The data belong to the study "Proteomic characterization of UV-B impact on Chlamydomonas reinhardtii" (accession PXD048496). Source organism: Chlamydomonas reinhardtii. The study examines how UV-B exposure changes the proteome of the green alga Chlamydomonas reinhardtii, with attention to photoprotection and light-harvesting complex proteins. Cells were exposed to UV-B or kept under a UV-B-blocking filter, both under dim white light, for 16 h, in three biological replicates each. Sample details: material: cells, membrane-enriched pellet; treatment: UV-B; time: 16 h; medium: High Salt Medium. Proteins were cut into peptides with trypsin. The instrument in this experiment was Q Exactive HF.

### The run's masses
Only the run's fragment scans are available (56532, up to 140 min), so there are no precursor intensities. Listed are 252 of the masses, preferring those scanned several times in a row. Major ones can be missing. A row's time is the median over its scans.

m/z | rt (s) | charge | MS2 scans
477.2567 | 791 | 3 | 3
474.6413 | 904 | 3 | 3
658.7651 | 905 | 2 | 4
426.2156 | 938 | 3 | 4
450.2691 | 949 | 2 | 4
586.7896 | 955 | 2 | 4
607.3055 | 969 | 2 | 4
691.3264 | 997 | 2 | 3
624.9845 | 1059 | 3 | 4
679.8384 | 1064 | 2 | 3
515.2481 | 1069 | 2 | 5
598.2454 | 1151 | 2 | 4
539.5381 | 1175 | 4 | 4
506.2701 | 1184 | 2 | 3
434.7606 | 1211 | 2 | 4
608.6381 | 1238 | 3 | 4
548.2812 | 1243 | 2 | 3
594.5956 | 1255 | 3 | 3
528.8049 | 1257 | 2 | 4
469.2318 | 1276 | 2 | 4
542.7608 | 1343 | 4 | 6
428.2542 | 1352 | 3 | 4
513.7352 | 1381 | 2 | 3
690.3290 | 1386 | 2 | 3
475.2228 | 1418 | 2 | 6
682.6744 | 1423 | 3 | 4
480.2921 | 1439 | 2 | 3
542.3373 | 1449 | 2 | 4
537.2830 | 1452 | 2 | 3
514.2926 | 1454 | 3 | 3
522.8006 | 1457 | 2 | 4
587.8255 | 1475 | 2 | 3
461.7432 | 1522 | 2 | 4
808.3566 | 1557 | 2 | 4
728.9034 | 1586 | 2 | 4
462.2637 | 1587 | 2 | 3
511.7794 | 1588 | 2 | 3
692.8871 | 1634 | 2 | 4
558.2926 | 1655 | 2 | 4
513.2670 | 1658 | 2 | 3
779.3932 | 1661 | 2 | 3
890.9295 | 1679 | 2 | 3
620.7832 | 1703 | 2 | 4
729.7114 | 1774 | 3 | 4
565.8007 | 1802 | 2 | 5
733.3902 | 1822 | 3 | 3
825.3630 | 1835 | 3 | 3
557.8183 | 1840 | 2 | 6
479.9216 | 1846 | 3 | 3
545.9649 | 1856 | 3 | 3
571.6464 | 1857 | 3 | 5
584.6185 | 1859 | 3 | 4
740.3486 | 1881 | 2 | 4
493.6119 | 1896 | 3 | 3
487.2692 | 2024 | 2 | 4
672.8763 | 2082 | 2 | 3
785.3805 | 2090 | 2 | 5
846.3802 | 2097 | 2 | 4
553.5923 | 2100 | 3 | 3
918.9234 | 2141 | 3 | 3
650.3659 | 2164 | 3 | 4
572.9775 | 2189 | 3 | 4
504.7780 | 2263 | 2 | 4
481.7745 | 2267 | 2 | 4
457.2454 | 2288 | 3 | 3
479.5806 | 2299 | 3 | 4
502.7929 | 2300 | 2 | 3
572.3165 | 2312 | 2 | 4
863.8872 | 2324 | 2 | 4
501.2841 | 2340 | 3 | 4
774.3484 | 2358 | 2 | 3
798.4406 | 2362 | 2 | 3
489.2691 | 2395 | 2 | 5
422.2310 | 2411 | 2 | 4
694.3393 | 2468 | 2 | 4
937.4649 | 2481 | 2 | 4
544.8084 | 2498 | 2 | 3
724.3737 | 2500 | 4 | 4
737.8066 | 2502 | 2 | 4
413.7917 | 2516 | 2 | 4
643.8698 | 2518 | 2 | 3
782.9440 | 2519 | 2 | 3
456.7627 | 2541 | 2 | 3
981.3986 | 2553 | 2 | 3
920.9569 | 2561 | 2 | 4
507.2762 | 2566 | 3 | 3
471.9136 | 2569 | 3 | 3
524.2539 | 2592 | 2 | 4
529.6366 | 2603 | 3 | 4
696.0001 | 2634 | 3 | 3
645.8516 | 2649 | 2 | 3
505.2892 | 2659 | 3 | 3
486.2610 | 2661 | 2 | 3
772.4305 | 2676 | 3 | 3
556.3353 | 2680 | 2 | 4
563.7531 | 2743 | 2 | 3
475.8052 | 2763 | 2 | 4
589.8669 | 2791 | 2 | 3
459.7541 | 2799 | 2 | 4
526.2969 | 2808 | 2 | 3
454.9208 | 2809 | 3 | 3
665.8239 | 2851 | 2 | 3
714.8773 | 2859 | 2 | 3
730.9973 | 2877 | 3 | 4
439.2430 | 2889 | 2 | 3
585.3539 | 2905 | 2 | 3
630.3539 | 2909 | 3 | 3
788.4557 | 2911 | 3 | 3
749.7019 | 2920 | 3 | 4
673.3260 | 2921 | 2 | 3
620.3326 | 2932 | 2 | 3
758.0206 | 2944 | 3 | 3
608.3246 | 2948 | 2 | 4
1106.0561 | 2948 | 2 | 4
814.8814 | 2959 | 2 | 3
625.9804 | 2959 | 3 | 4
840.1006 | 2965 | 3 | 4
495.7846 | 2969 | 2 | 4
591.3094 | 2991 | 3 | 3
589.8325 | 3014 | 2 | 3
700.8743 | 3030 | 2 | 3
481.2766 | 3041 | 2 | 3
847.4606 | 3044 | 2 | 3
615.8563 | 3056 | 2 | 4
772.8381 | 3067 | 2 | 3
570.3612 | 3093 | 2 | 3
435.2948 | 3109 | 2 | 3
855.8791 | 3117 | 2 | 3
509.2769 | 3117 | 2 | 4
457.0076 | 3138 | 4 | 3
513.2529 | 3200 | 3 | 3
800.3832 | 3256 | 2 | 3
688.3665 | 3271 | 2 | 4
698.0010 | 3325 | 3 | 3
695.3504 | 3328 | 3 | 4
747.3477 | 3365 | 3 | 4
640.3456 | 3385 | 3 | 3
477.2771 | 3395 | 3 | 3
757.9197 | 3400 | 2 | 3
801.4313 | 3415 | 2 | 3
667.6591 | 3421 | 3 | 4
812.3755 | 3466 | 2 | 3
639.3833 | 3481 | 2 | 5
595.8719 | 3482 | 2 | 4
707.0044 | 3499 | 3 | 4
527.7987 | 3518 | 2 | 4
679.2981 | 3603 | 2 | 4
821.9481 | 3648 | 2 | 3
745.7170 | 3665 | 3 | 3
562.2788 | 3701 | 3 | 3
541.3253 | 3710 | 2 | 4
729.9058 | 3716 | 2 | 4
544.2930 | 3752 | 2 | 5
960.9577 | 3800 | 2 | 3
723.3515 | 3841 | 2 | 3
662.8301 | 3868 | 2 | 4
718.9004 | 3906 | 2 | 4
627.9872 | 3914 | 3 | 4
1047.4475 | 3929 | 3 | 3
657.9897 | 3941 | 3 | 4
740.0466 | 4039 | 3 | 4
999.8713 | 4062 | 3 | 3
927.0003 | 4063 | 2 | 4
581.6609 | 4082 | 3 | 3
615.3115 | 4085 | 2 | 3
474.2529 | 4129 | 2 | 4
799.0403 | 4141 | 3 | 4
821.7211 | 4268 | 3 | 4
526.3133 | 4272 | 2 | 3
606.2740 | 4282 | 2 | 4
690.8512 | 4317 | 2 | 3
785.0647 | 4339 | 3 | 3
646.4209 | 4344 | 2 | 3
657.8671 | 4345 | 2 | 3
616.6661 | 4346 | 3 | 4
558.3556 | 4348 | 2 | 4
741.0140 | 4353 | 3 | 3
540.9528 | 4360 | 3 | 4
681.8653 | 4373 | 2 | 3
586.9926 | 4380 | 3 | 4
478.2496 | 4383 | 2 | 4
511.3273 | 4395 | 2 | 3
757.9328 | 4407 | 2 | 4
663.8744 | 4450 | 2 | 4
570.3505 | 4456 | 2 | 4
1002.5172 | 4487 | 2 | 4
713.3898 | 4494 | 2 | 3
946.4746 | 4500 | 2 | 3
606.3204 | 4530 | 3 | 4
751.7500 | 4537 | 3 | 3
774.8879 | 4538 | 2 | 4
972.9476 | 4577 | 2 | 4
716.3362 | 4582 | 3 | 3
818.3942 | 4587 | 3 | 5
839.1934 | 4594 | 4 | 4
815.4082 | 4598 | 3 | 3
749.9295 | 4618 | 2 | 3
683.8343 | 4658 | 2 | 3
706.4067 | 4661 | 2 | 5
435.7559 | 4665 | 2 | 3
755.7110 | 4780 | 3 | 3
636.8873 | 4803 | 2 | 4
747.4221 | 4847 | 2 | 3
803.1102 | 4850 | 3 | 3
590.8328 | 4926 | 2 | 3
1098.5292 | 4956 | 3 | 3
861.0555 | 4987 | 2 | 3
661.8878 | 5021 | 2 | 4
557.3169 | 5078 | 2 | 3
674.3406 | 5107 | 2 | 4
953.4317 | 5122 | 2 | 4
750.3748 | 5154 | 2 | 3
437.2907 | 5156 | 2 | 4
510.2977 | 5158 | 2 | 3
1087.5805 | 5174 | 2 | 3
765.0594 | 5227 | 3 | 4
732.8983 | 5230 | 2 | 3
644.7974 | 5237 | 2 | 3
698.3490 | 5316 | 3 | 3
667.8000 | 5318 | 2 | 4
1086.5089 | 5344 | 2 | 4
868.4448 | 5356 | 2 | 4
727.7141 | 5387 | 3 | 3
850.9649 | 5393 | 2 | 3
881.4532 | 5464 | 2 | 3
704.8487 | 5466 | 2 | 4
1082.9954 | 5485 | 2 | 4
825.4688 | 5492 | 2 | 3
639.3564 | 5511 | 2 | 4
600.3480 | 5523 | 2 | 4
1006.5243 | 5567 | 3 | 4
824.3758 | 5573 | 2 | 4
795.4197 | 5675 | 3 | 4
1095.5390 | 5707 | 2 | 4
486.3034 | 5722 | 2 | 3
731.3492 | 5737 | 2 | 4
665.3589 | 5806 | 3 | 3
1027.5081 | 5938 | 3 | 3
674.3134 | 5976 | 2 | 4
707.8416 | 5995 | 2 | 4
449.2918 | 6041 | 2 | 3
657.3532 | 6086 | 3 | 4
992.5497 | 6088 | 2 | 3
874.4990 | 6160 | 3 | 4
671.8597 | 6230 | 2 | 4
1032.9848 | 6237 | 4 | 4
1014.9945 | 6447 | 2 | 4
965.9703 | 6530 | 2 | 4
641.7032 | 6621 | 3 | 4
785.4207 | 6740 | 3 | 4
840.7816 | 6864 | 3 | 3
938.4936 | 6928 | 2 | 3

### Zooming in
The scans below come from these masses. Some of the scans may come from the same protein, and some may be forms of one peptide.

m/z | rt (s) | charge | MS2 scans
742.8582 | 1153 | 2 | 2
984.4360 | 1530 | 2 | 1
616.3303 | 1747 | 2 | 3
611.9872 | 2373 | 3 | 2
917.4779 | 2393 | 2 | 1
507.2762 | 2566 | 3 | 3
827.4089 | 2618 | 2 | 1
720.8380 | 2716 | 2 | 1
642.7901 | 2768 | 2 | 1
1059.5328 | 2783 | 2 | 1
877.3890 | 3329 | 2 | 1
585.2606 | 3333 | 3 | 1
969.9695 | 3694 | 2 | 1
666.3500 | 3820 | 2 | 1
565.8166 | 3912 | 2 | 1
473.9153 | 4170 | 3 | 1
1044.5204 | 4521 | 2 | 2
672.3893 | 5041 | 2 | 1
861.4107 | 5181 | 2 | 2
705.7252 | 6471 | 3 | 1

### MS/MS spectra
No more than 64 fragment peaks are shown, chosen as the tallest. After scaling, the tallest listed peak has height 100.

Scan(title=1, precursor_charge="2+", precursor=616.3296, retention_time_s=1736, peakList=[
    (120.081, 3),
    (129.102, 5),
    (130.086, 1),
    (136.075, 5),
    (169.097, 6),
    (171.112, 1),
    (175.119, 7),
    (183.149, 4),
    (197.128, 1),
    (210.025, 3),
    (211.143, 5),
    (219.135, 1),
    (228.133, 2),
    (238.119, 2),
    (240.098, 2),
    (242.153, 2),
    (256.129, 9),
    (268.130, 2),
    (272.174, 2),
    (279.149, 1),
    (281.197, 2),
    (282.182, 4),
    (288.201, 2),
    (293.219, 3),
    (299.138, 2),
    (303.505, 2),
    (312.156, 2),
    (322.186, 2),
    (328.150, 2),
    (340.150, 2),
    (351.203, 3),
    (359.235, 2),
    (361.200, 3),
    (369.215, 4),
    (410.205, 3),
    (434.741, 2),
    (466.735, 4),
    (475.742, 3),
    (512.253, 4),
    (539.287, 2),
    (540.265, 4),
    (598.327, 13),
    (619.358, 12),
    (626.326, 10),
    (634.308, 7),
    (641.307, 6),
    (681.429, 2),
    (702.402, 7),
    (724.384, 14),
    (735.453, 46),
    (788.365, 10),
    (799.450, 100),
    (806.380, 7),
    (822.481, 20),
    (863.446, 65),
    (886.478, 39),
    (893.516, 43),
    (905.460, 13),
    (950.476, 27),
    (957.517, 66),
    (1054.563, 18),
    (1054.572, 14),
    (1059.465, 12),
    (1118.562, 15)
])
Call: LPASPM(ox)AIM(ox)LR
Match confidence: 0.99
From: Phosphoglycerate dehydrogenase (CHLRE_07g344400v5, A0A2K3DKV5)
Assignments:
| m/z | ion |
|---|---|
| 175.12 | y1 |
| 183.15 | a2 |
| 211.14 | b2 |
| 238.12 | internal PAS-H2O |
| 256.13 | internal PAS |
| 282.18 | b3 |
| 288.20 | y2 |
| 351.20 | b4-H2O |
| 369.22 | b4 |
| 466.74 | y8-H2O++ |
| 475.74 | y8++ |
| 619.36 | y5 |
| 799.45 | y7-CH4SO |
| 863.45 | y7 |
| 886.48 | y8-CH4SO |
| 950.48 | y8 |
| 957.52 | y9-CH4SO |
| 1054.57 | y10-CH4SO |
| 1118.56 | y10 |

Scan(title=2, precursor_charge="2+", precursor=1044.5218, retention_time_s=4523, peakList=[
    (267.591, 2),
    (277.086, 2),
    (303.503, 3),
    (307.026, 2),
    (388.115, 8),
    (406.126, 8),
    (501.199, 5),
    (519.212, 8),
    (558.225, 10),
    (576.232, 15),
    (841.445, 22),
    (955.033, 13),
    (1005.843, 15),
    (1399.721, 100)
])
Call: (fo)-M(ox)TELGIPVFNTPGANANAVK
Match confidence: 0.35
Alternative assignments: other (0.65)
From: Phosphoglycerate dehydrogenase (CHLRE_07g344400v5, A0A2K3DKV5), if the peptide is right
Assignments:
| m/z | ion |
|---|---|
| 277.09 | b2 |
| 388.12 | b3-H2O |
| 406.13 | b3 |
| 501.20 | b4-H2O |
| 519.21 | b4 |
| 558.23 | b5-H2O |
| 576.23 | b5 |
| 841.45 | y9 |
| 1399.72 | y14 |

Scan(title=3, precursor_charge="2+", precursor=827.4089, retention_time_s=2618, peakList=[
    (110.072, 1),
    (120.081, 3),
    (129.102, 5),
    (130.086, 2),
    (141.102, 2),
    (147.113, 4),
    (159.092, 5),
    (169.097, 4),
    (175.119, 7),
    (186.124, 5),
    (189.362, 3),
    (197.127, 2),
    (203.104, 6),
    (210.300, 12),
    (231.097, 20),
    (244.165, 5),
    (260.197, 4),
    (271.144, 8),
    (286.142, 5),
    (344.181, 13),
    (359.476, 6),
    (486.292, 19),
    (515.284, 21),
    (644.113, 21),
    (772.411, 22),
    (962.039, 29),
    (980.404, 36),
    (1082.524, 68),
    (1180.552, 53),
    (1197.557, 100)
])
Call: TEIIDGEALRDMYK
Match confidence: 0.90
From: Phosphoglycerate dehydrogenase (CHLRE_07g344400v5, A0A2K3DKV5)
Assignments:
| m/z | ion |
|---|---|
| 129.10 | y1-H2O |
| 130.09 | y1-NH3 |
| 147.11 | y1 |
| 203.10 | a2 |
| 231.10 | b2 |
| 344.18 | b3 |
| 1082.52 | y9 |
| 1197.56 | y10 |

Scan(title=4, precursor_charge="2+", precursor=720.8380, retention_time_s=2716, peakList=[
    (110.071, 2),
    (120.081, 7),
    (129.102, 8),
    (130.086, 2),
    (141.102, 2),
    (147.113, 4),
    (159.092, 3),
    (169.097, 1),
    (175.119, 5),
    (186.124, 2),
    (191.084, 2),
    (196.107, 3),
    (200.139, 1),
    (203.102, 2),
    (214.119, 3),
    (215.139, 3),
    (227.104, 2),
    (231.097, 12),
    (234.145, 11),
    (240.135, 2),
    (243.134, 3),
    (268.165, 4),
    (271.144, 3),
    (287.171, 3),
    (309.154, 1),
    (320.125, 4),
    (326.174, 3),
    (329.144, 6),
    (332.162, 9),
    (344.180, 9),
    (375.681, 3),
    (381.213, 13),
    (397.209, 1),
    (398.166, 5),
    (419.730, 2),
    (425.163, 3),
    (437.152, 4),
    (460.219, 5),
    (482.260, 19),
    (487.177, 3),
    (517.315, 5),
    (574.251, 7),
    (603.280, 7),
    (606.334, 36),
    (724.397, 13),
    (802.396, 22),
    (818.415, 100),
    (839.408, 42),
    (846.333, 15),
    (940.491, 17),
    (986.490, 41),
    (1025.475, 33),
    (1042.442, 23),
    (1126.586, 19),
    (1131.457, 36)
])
Call: (fo)-KGDSWDELTFSK
Match confidence: 0.55
Alternative assignments: K(fo)GDSWDELTFSK (0.15); other (0.30)
From: Pherophorin domain-containing protein (CHLRE_09g396100v5, A0A2K3DD77), if the peptide is right
Assignments for the first candidate:
| m/z | ion |
|---|---|
| 120.08 | immonium F |
| 129.10 | a1 |
| 130.09 | y1-NH3 |
| 147.11 | y1 |
| 159.09 | immonium W |
| 186.12 | a2 |
| 196.11 | b2-H2O |
| 214.12 | b2 |
| 234.15 | y2 |
| 329.14 | b3 |
| 344.18 | internal ELT |
| 381.21 | y3 |
| 398.17 | b4-H2O |
| 482.26 | y4 |
| 724.40 | y6 |
| 839.41 | y7 |
| 846.33 | b7 |
| 1025.48 | y8 |
| 1042.44 | b9-H2O |

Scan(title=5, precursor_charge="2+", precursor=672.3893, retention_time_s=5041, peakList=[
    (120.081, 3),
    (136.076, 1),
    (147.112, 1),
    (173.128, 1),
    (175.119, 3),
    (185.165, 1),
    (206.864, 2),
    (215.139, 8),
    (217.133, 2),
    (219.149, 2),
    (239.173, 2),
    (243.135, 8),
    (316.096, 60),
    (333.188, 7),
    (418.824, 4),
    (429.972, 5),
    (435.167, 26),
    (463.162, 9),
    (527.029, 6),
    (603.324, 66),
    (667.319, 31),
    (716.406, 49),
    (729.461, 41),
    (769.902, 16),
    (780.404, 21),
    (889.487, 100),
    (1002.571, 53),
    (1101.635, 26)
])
Call: ELVIC(cam)GLLLASR
Match confidence: 0.99
From: Phosphoglycerate dehydrogenase (CHLRE_07g344400v5, A0A2K3DKV5)
Assignments:
| m/z | ion |
|---|---|
| 175.12 | y1 |
| 215.14 | a2 |
| 243.14 | b2 |
| 333.19 | y3 |
| 729.46 | y7 |
| 889.49 | y8 |
| 1002.57 | y9 |
| 1101.64 | y10 |

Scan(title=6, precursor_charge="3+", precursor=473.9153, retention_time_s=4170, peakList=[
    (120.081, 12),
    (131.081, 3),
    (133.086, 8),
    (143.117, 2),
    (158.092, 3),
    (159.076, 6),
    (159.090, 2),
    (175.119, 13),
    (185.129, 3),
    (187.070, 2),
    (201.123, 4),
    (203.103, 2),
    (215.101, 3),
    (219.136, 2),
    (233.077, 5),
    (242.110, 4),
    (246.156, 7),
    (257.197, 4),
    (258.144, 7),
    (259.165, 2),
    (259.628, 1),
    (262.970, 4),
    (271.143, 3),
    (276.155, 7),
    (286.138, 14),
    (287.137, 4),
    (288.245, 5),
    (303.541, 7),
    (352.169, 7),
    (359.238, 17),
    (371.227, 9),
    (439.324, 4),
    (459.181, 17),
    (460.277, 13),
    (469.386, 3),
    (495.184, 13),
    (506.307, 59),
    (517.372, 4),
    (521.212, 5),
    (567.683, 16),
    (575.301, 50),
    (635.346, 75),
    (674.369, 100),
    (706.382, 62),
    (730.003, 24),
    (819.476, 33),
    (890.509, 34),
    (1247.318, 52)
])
Call: SADNAAALAEFLAR
Match confidence: 0.90
From: cysteine-S-conjugate beta-lyase (CHLRE_16g669550v5, A0A2K3CUB3)
Assignments:
| m/z | ion |
|---|---|
| 120.08 | immonium F |
| 131.08 | a2 |
| 158.09 | y1-NH3 |
| 159.08 | b2 |
| 175.12 | y1 |
| 185.13 | internal AL |
| 187.07 | internal AD |
| 246.16 | y2 |
| 359.24 | y3 |
| 459.18 | b5 |
| 506.31 | y4 |
| 635.35 | y5 |
| 706.38 | y6 |
| 819.48 | y7 |
| 890.51 | y8 |

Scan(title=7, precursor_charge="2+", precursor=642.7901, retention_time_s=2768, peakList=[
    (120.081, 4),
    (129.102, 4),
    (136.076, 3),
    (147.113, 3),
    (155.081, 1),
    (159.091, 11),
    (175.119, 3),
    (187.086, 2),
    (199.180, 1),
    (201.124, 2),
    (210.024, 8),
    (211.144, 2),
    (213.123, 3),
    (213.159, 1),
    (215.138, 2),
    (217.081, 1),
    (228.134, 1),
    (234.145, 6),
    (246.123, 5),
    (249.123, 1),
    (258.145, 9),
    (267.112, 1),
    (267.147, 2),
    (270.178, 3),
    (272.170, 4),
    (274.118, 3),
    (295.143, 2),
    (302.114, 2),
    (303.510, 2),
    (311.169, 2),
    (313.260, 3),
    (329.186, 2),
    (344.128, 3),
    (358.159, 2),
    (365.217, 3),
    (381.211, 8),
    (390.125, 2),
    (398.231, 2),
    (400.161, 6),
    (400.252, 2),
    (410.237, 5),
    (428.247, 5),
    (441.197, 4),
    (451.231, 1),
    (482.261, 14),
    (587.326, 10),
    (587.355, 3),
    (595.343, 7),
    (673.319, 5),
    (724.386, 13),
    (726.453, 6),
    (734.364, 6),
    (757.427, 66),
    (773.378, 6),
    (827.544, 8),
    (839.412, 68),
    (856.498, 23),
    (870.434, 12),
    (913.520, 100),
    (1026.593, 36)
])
Call: GDSWDELTFSK
Match confidence: 0.99
From: Pherophorin domain-containing protein (CHLRE_09g396100v5, A0A2K3DD77)
Assignments:
| m/z | ion |
|---|---|
| 120.08 | immonium F |
| 129.10 | y1-H2O |
| 147.11 | y1 |
| 159.09 | immonium W |
| 234.15 | y2 |
| 358.16 | internal DEL |
| 381.21 | y3 |
| 482.26 | y4 |
| 595.34 | y5 |
| 724.39 | y6 |
| 839.41 | y7 |

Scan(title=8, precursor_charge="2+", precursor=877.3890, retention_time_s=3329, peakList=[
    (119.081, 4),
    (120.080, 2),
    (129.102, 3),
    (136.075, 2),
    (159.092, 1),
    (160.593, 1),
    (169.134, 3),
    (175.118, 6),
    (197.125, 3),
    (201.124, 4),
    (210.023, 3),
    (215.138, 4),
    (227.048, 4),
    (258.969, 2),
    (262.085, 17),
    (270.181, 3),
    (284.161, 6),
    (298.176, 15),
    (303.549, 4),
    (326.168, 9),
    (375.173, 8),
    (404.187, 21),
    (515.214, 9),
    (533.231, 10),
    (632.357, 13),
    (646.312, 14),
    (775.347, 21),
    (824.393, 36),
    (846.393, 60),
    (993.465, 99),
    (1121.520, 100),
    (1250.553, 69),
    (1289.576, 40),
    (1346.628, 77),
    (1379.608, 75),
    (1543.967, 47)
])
Call: TC(cam)LEEQFAELEGGDR
Match confidence: 0.99
From: cysteine-S-conjugate beta-lyase (CHLRE_16g669550v5, A0A2K3CUB3)
Assignments:
| m/z | ion |
|---|---|
| 120.08 | immonium F |
| 175.12 | y1 |
| 262.09 | b2 |
| 375.17 | b3 |
| 404.19 | y4 |
| 515.21 | y5-H2O |
| 533.23 | y5 |
| 646.31 | y6 |
| 775.35 | y7 |
| 846.39 | y8 |
| 993.47 | y9 |
| 1121.52 | y10 |
| 1250.55 | y11 |
| 1379.61 | y12 |

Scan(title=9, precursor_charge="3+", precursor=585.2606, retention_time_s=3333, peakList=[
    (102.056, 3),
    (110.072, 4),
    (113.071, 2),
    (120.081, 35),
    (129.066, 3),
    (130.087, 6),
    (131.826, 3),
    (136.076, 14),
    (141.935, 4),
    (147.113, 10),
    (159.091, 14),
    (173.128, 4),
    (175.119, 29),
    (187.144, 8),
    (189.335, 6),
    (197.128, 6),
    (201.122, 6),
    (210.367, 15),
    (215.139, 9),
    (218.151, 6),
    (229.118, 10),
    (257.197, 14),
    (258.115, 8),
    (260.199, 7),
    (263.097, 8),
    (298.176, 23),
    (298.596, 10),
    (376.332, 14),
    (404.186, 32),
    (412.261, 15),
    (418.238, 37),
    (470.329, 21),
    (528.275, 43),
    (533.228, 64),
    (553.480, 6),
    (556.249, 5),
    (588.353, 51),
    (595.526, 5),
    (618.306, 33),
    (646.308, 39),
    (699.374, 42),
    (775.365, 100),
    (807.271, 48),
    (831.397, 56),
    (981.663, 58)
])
The same neutral mass as scan 8, at another charge and at about the same time. The peaks in common include that scan's y1, y4, y5, y6 and y7.
Call: TC(cam)LEEQFAELEGGDR
Match confidence: 0.85
Alternative assignments: other (0.15)
From: cysteine-S-conjugate beta-lyase (CHLRE_16g669550v5, A0A2K3CUB3)
Assignments:
| m/z | ion |
|---|---|
| 102.06 | immonium E |
| 120.08 | immonium F |
| 175.12 | y1 |
| 258.12 | y5-H2O++ |
| 404.19 | y4 |
| 533.23 | y5 |
| 646.31 | y6 |
| 775.37 | y7 |

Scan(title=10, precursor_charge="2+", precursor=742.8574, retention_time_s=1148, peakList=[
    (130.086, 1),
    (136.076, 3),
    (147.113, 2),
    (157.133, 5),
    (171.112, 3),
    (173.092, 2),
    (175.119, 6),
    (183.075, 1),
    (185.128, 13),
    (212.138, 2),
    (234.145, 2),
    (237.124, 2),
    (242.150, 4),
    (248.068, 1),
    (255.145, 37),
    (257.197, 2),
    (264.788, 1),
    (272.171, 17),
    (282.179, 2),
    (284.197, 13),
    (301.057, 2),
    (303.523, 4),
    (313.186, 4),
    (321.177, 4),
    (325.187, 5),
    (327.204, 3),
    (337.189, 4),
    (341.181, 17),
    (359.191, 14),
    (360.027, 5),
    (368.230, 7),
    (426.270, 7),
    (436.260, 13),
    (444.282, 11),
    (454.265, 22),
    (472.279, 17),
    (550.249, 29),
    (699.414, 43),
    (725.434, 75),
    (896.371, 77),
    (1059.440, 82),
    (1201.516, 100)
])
Call: ALVAAYSC(cam)VGGDSSK
Match confidence: 0.99
From: Uncharacterized protein (CHLRE_16g691450v5, A0A2K3CSK3)
Assignments:
| m/z | ion |
|---|---|
| 130.09 | y1-NH3 |
| 136.08 | immonium Y |
| 147.11 | y1 |
| 157.13 | a2 |
| 171.11 | internal VA |
| 185.13 | b2 |
| 234.15 | y2 |
| 242.15 | internal VAA |
| 248.07 | internal SC(cam) |
| 284.20 | b3 |
| 321.18 | y3 |
| 426.27 | b5 |
| 550.25 | y6 |
| 896.37 | y9 |
| 1059.44 | y10 |
| 1201.52 | y12 |

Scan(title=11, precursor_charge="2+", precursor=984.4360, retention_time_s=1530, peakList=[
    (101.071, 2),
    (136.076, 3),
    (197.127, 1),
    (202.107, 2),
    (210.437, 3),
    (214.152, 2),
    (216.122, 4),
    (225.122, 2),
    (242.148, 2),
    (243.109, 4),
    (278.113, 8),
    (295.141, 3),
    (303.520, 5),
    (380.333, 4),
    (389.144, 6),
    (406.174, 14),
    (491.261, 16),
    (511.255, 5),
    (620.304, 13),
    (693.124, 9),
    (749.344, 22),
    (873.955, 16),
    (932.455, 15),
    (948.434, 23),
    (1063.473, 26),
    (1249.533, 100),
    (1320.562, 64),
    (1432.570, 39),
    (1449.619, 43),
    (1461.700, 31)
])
Call: YNQLEAGEDAQEETGWK
Match confidence: 0.99
From: Transmembrane 9 superfamily member (CHLRE_10g439850v5, A8IIL1)
Assignments:
| m/z | ion |
|---|---|
| 101.07 | immonium Q |
| 136.08 | immonium Y |
| 242.15 | internal QL |
| 243.11 | internal NQ |
| 278.11 | b2 |
| 389.14 | b3-NH3 |
| 406.17 | b3 |
| 491.26 | y4 |
| 620.30 | y5 |
| 749.34 | y6 |
| 948.43 | y8 |
| 1063.47 | y9 |
| 1249.53 | y11 |
| 1320.56 | y12 |
| 1432.57 | y13-NH3 |
| 1449.62 | y13 |

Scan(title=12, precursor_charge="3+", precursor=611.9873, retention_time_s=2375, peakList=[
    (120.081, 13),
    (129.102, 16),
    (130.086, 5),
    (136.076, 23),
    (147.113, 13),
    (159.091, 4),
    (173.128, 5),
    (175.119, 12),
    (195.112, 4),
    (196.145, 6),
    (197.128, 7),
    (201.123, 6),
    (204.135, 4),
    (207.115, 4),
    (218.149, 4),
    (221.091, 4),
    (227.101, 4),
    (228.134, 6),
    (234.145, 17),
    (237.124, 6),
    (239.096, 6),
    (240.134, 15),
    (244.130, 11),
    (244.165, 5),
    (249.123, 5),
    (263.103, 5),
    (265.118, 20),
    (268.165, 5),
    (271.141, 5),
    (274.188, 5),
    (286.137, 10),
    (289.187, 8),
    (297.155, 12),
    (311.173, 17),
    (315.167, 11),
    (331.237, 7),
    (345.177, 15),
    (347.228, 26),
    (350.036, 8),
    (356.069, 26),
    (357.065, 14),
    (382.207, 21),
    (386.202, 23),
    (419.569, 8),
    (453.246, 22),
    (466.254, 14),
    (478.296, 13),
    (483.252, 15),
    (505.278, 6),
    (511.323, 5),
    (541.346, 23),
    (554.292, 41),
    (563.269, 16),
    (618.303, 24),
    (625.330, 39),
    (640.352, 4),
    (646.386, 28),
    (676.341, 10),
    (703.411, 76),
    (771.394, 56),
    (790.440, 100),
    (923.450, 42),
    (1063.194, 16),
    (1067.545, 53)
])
Call: TAAAAPAAAAGGYSGPAFAIK
Match confidence: 0.99
From: a variant or close relative of Phosphoglycerate dehydrogenase (CHLRE_07g344400v5, A0A2K3DKV5)
Assignments:
| m/z | ion |
|---|---|
| 120.08 | immonium F |
| 129.10 | y1-H2O |
| 130.09 | y1-NH3 |
| 136.08 | immonium Y |
| 147.11 | y1 |
| 221.09 | internal GY |
| 240.13 | internal AAP |
| 244.13 | b3 |
| 271.14 | internal AAAG |
| 297.16 | b4-H2O |
| 311.17 | internal AAAP |
| 315.17 | b4 |
| 331.24 | y3 |
| 382.21 | internal PAAAA |
| 386.20 | b5 |
| 478.30 | y4 |
| 483.25 | b6 |
| 554.29 | b7 |
| 625.33 | b8 |
| 646.39 | y6 |
| 676.34 | y15++ |
| 703.41 | y7 |
| 790.44 | y8 |
| 1067.55 | y11 |

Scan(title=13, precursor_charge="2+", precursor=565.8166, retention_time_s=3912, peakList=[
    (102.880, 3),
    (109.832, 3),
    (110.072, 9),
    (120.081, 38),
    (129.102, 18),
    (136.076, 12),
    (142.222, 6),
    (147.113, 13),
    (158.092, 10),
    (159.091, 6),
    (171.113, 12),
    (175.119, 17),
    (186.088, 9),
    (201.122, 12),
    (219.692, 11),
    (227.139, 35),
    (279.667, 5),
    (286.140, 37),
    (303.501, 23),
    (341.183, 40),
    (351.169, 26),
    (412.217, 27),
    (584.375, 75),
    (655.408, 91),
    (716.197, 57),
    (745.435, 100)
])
Call: (fo)-VVNAALALGM(ox)K
Match confidence: 0.90
From: Phosphoglycerate dehydrogenase (CHLRE_07g344400v5, A0A2K3DKV5)
Assignments:
| m/z | ion |
|---|---|
| 129.10 | y1-H2O |
| 147.11 | y1 |
| 227.14 | b2 |
| 341.18 | b3 |
| 351.17 | y3 |
| 412.22 | b4 |
| 584.38 | y6-CH4SO |
| 655.41 | y7-CH4SO |

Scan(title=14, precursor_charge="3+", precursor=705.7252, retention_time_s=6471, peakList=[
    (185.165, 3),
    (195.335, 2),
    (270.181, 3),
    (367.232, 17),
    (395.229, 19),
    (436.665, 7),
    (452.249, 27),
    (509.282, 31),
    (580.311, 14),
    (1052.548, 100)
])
Call: (pyro)-QGLIGIVLAQSPEFVAPHGAK
Match confidence: 0.90
From: cysteine-S-conjugate beta-lyase (CHLRE_16g669550v5, A0A2K3CUB3)
Assignments:
| m/z | ion |
|---|---|
| 270.18 | internal GIV |
| 367.23 | a4 |
| 395.23 | b4 |
| 452.25 | b5 |
| 509.28 | y5 |
| 1052.55 | y10 |

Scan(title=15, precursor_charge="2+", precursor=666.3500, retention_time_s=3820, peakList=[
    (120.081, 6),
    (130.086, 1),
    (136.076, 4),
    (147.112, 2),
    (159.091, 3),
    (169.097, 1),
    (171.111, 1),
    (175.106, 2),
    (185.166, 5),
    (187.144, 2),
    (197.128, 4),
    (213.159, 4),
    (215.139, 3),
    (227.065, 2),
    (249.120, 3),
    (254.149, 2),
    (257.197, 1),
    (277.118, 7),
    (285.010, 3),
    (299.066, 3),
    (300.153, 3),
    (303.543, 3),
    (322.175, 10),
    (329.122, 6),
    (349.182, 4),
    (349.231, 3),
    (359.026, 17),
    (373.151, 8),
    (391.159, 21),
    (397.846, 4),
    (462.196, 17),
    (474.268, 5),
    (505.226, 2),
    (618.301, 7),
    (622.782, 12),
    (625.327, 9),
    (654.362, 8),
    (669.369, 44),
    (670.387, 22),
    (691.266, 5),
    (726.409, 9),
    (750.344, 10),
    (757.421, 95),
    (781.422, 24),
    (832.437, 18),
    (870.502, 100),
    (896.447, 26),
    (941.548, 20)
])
Call: (fo)-TFNAISPVGLER
Match confidence: 0.90
From: Phosphoglycerate dehydrogenase (CHLRE_07g344400v5, A0A2K3DKV5)
Assignments:
| m/z | ion |
|---|---|
| 120.08 | immonium F |
| 171.11 | internal GL |
| 197.13 | internal PV |
| 249.12 | a2 |
| 254.15 | internal PVG |
| 277.12 | b2 |
| 300.15 | internal GLE |
| 373.15 | b3-H2O |
| 391.16 | b3 |
| 462.20 | b4 |
| 474.27 | y4 |
| 670.39 | y6 |
| 757.42 | y7 |
| 870.50 | y8 |
| 941.55 | y9 |

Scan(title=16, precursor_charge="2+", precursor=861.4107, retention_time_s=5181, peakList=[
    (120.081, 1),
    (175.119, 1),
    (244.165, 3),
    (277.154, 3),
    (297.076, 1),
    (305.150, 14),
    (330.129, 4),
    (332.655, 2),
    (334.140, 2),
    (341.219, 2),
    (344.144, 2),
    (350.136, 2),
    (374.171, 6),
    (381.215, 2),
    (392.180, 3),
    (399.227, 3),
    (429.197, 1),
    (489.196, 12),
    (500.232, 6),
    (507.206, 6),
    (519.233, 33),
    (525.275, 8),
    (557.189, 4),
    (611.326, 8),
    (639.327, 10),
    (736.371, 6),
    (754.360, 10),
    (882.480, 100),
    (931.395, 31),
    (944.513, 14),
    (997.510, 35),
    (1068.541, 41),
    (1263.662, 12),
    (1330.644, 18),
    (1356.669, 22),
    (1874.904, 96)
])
Call: (fo)-YISDFADPFLSGHPK
Match confidence: 0.85
Alternative assignments: other (0.15)
From: Phosphoglycerate dehydrogenase (CHLRE_07g344400v5, A0A2K3DKV5)
Assignments:
| m/z | ion |
|---|---|
| 120.08 | immonium F |
| 244.17 | y2 |
| 277.15 | a2 |
| 305.15 | b2 |
| 334.14 | internal DFA |
| 350.14 | internal SDF |
| 374.17 | b3-H2O |
| 392.18 | b3 |
| 489.20 | b4-H2O |
| 507.21 | b4 |
| 525.28 | y5 |
| 639.33 | internal PFLSGH |
| 882.48 | y8 |
| 997.51 | y9 |
| 1068.54 | y10 |
| 1330.64 | y12 |

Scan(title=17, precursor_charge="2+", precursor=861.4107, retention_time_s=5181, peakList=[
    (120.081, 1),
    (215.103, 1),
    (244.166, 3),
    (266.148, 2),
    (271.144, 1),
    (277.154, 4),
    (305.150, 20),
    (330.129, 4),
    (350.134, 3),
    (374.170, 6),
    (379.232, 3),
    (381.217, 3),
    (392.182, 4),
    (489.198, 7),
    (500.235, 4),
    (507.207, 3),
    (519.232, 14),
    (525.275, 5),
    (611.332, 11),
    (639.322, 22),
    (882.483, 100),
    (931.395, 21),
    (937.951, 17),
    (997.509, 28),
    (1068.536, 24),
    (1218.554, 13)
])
Same precursor as scan 16 and at about the same time. Shared peaks include that scan's b2, b3, b4, y2, y5, y8, y9 and y10.
Call: (fo)-YISDFADPFLSGHPK
Match confidence: 0.85
Alternative assignments: other (0.15)
From: Phosphoglycerate dehydrogenase (CHLRE_07g344400v5, A0A2K3DKV5)
Assignments:
| m/z | ion |
|---|---|
| 120.08 | immonium F |
| 244.17 | y2 |
| 277.15 | a2 |
| 305.15 | b2 |
| 350.13 | internal SDF |
| 374.17 | b3-H2O |
| 392.18 | b3 |
| 489.20 | b4-H2O |
| 507.21 | b4 |
| 525.28 | y5 |
| 639.32 | internal PFLSGH |
| 882.48 | y8 |
| 997.51 | y9 |
| 1068.54 | y10 |

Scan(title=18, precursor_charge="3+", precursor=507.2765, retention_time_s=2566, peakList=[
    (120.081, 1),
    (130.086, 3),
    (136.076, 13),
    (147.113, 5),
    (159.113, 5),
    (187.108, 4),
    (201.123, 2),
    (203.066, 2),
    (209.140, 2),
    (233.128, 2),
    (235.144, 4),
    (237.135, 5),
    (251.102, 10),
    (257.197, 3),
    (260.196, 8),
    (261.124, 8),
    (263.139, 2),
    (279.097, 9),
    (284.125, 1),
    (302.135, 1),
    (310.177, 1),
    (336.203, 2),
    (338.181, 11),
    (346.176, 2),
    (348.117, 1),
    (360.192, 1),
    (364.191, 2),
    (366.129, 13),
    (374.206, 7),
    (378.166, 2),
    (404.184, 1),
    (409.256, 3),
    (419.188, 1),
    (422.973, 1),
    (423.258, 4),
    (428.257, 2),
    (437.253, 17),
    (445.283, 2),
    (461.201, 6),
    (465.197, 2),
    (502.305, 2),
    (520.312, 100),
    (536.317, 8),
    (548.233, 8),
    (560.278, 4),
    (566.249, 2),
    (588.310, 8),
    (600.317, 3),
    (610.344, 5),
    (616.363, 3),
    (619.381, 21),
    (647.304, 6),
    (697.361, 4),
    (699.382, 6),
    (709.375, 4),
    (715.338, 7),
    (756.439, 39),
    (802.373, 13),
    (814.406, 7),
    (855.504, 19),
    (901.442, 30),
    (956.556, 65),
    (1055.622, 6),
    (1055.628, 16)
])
Call: VSDYVTVHVPYIK
Match confidence: 0.99
From: Phosphoglycerate dehydrogenase (CHLRE_07g344400v5, A0A2K3DKV5)
Assignments:
| m/z | ion |
|---|---|
| 130.09 | y1-NH3 |
| 136.08 | immonium Y |
| 147.11 | y1 |
| 159.11 | a2 |
| 187.11 | b2 |
| 201.12 | internal VT |
| 203.07 | internal SD |
| 209.14 | internal VH-CO |
| 233.13 | internal PY-CO |
| 235.14 | internal YV-CO |
| 237.14 | internal VH |
| 251.10 | internal DY-CO |
| 260.20 | y2 |
| 261.12 | internal PY |
| 263.14 | internal YV |
| 279.10 | internal DY |
| 284.13 | b3-H2O |
| 302.14 | b3 |
| 336.20 | internal VHV |
| 338.18 | internal TVH |
| 348.12 | internal SDY-H2O |
| 360.19 | internal VPY |
| 366.13 | internal SDY |
| 374.21 | internal PYI |
| 378.17 | internal DYV |
| 423.26 | y3 |
| 428.26 | y7++ |
| 437.25 | internal VTVH |
| 465.20 | b4 |
| 502.31 | y4-H2O |
| 520.31 | y4 |
| 619.38 | y5 |
| 647.30 | b6-H2O |
| 756.44 | y6 |
| 855.50 | y7 |
| 901.44 | b8 |
| 956.56 | y8 |
| 1055.62 | y9 |

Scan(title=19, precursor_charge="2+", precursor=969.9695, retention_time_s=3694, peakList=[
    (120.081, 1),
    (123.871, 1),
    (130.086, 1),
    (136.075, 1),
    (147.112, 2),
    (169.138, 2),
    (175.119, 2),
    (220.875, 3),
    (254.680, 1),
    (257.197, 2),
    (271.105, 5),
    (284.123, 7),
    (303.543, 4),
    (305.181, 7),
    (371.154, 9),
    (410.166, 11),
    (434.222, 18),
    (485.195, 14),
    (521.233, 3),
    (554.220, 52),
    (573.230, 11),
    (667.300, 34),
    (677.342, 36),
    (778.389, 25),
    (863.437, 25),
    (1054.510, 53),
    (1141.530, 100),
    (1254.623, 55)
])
Call: (pyro)-QATSGGSLLSFETGSVEASK
Match confidence: 0.99
From: cysteine-S-conjugate beta-lyase (CHLRE_16g669550v5, A0A2K3CUB3)
Assignments:
| m/z | ion |
|---|---|
| 120.08 | immonium F |
| 130.09 | y1-NH3 |
| 147.11 | y1 |
| 284.12 | b3 |
| 305.18 | y3 |
| 371.15 | b4 |
| 410.17 | b5-H2O |
| 434.22 | y4 |
| 485.20 | b6 |
| 554.22 | b7-H2O |
| 667.30 | b8-H2O |
| 677.34 | y7 |
| 778.39 | y8 |
| 1141.53 | y11 |
| 1254.62 | y12 |

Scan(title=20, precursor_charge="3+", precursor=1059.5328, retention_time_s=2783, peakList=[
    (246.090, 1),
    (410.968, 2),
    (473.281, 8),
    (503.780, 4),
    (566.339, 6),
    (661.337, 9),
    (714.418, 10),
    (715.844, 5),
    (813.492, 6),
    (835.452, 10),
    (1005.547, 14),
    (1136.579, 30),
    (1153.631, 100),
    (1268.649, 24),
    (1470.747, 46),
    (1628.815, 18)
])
Call: AAGRPIPGDVAMNAEGQATTDPNEVLQGGAIR
Match confidence: 0.90
From: cysteine-S-conjugate beta-lyase (CHLRE_16g669550v5, A0A2K3CUB3)
Assignments:
| m/z | ion |
|---|---|
| 246.09 | internal MN |
| 473.28 | y5 |
| 566.34 | b6 |
| 661.34 | b14++ |
| 714.42 | y7 |
| 813.49 | y8 |
| 1005.55 | b11 |
| 1136.58 | b12 |
| 1153.63 | y11 |
| 1268.65 | y12 |
| 1470.75 | y14 |

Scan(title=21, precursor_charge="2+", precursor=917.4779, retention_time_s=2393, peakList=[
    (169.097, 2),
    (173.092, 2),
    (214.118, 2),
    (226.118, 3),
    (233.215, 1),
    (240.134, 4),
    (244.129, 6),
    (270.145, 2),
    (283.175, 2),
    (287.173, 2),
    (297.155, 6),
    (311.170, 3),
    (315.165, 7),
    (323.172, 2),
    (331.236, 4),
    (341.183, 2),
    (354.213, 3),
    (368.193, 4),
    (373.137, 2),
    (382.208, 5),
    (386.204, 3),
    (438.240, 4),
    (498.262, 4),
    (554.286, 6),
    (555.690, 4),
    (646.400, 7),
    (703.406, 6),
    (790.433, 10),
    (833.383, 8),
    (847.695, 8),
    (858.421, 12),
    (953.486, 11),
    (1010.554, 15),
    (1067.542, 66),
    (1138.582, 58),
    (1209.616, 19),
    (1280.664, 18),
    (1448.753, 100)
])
The same neutral mass as scan 12, in a different charge state and at about the same time. The peaks in common include scan 12's b4, b5, b7, y3, y6, y7, y8 and y11.
Call: TAAAAPAAAAGGYSGPAFAIK
Match confidence: 0.99
From: a variant or close relative of Phosphoglycerate dehydrogenase (CHLRE_07g344400v5, A0A2K3DKV5)
Assignments:
| m/z | ion |
|---|---|
| 169.10 | internal AP |
| 173.09 | b2 |
| 214.12 | internal AAA |
| 226.12 | b3-H2O |
| 240.13 | internal AAP |
| 244.13 | b3 |
| 287.17 | a4 |
| 297.16 | b4-H2O |
| 311.17 | internal AAAP |
| 315.17 | b4 |
| 331.24 | y3 |
| 368.19 | b5-H2O |
| 382.21 | internal PAAAA |
| 386.20 | b5 |
| 554.29 | b7 |
| 646.40 | y6 |
| 703.41 | y7 |
| 790.43 | y8 |
| 1067.54 | y11 |
| 1138.58 | y12 |
| 1209.62 | y13 |
| 1280.66 | y14 |
| 1448.75 | y16 |

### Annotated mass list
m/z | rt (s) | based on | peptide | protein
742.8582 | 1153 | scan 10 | ALVAAYSC(cam)VGGDSSK | Uncharacterized protein (A0A2K3CSK3)
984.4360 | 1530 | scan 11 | YNQLEAGEDAQEETGWK | Transmembrane 9 superfamily member (A8IIL1)
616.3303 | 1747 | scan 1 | LPASPM(ox)AIM(ox)LR | Phosphoglycerate dehydrogenase (A0A2K3DKV5)
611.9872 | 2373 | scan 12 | TAAAAPAAAAGGYSGPAFAIK | a variant or close relative of Phosphoglycerate dehydrogenase (A0A2K3DKV5)
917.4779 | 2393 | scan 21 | TAAAAPAAAAGGYSGPAFAIK | a variant or close relative of Phosphoglycerate dehydrogenase (A0A2K3DKV5)
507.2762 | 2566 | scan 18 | VSDYVTVHVPYIK | Phosphoglycerate dehydrogenase (A0A2K3DKV5)
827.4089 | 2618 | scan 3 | TEIIDGEALRDMYK | Phosphoglycerate dehydrogenase (A0A2K3DKV5)
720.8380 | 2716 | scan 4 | (fo)-KGDSWDELTFSK (uncertain) | Pherophorin domain-containing protein (A0A2K3DD77), if the peptide is right
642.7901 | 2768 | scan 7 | GDSWDELTFSK | Pherophorin domain-containing protein (A0A2K3DD77)
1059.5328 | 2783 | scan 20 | AAGRPIPGDVAMNAEGQATTDPNEVLQGGAIR | cysteine-S-conjugate beta-lyase (A0A2K3CUB3)
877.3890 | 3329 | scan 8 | TC(cam)LEEQFAELEGGDR | cysteine-S-conjugate beta-lyase (A0A2K3CUB3)
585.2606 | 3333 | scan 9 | TC(cam)LEEQFAELEGGDR | cysteine-S-conjugate beta-lyase (A0A2K3CUB3)
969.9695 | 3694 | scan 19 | (pyro)-QATSGGSLLSFETGSVEASK | cysteine-S-conjugate beta-lyase (A0A2K3CUB3)
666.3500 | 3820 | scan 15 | (fo)-TFNAISPVGLER | Phosphoglycerate dehydrogenase (A0A2K3DKV5)
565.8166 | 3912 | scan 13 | (fo)-VVNAALALGM(ox)K | Phosphoglycerate dehydrogenase (A0A2K3DKV5)
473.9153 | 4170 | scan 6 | SADNAAALAEFLAR | cysteine-S-conjugate beta-lyase (A0A2K3CUB3)
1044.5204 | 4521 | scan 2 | (fo)-M(ox)TELGIPVFNTPGANANAVK (only a guess) | Phosphoglycerate dehydrogenase (A0A2K3DKV5), if the peptide is right
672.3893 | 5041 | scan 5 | ELVIC(cam)GLLLASR | Phosphoglycerate dehydrogenase (A0A2K3DKV5)
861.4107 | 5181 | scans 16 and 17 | (fo)-YISDFADPFLSGHPK | Phosphoglycerate dehydrogenase (A0A2K3DKV5)
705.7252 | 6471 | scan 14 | (pyro)-QGLIGIVLAQSPEFVAPHGAK | cysteine-S-conjugate beta-lyase (A0A2K3CUB3)

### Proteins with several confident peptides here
- Scans 1, 3, 5, 12, 13, 15, 16, 17, 18 and 21: 8 peptides of Phosphoglycerate dehydrogenase (CHLRE_07g344400v5, A0A2K3DKV5) or of its close relatives. Scan 2 may belong here too.
- Scans 6, 8, 9, 14, 19 and 20: 5 peptides of cysteine-S-conjugate beta-lyase (CHLRE_16g669550v5, A0A2K3CUB3). These scans cover residues 36-56, 95-126, 305-319, 505-518 and 542-561 of its 721 residues.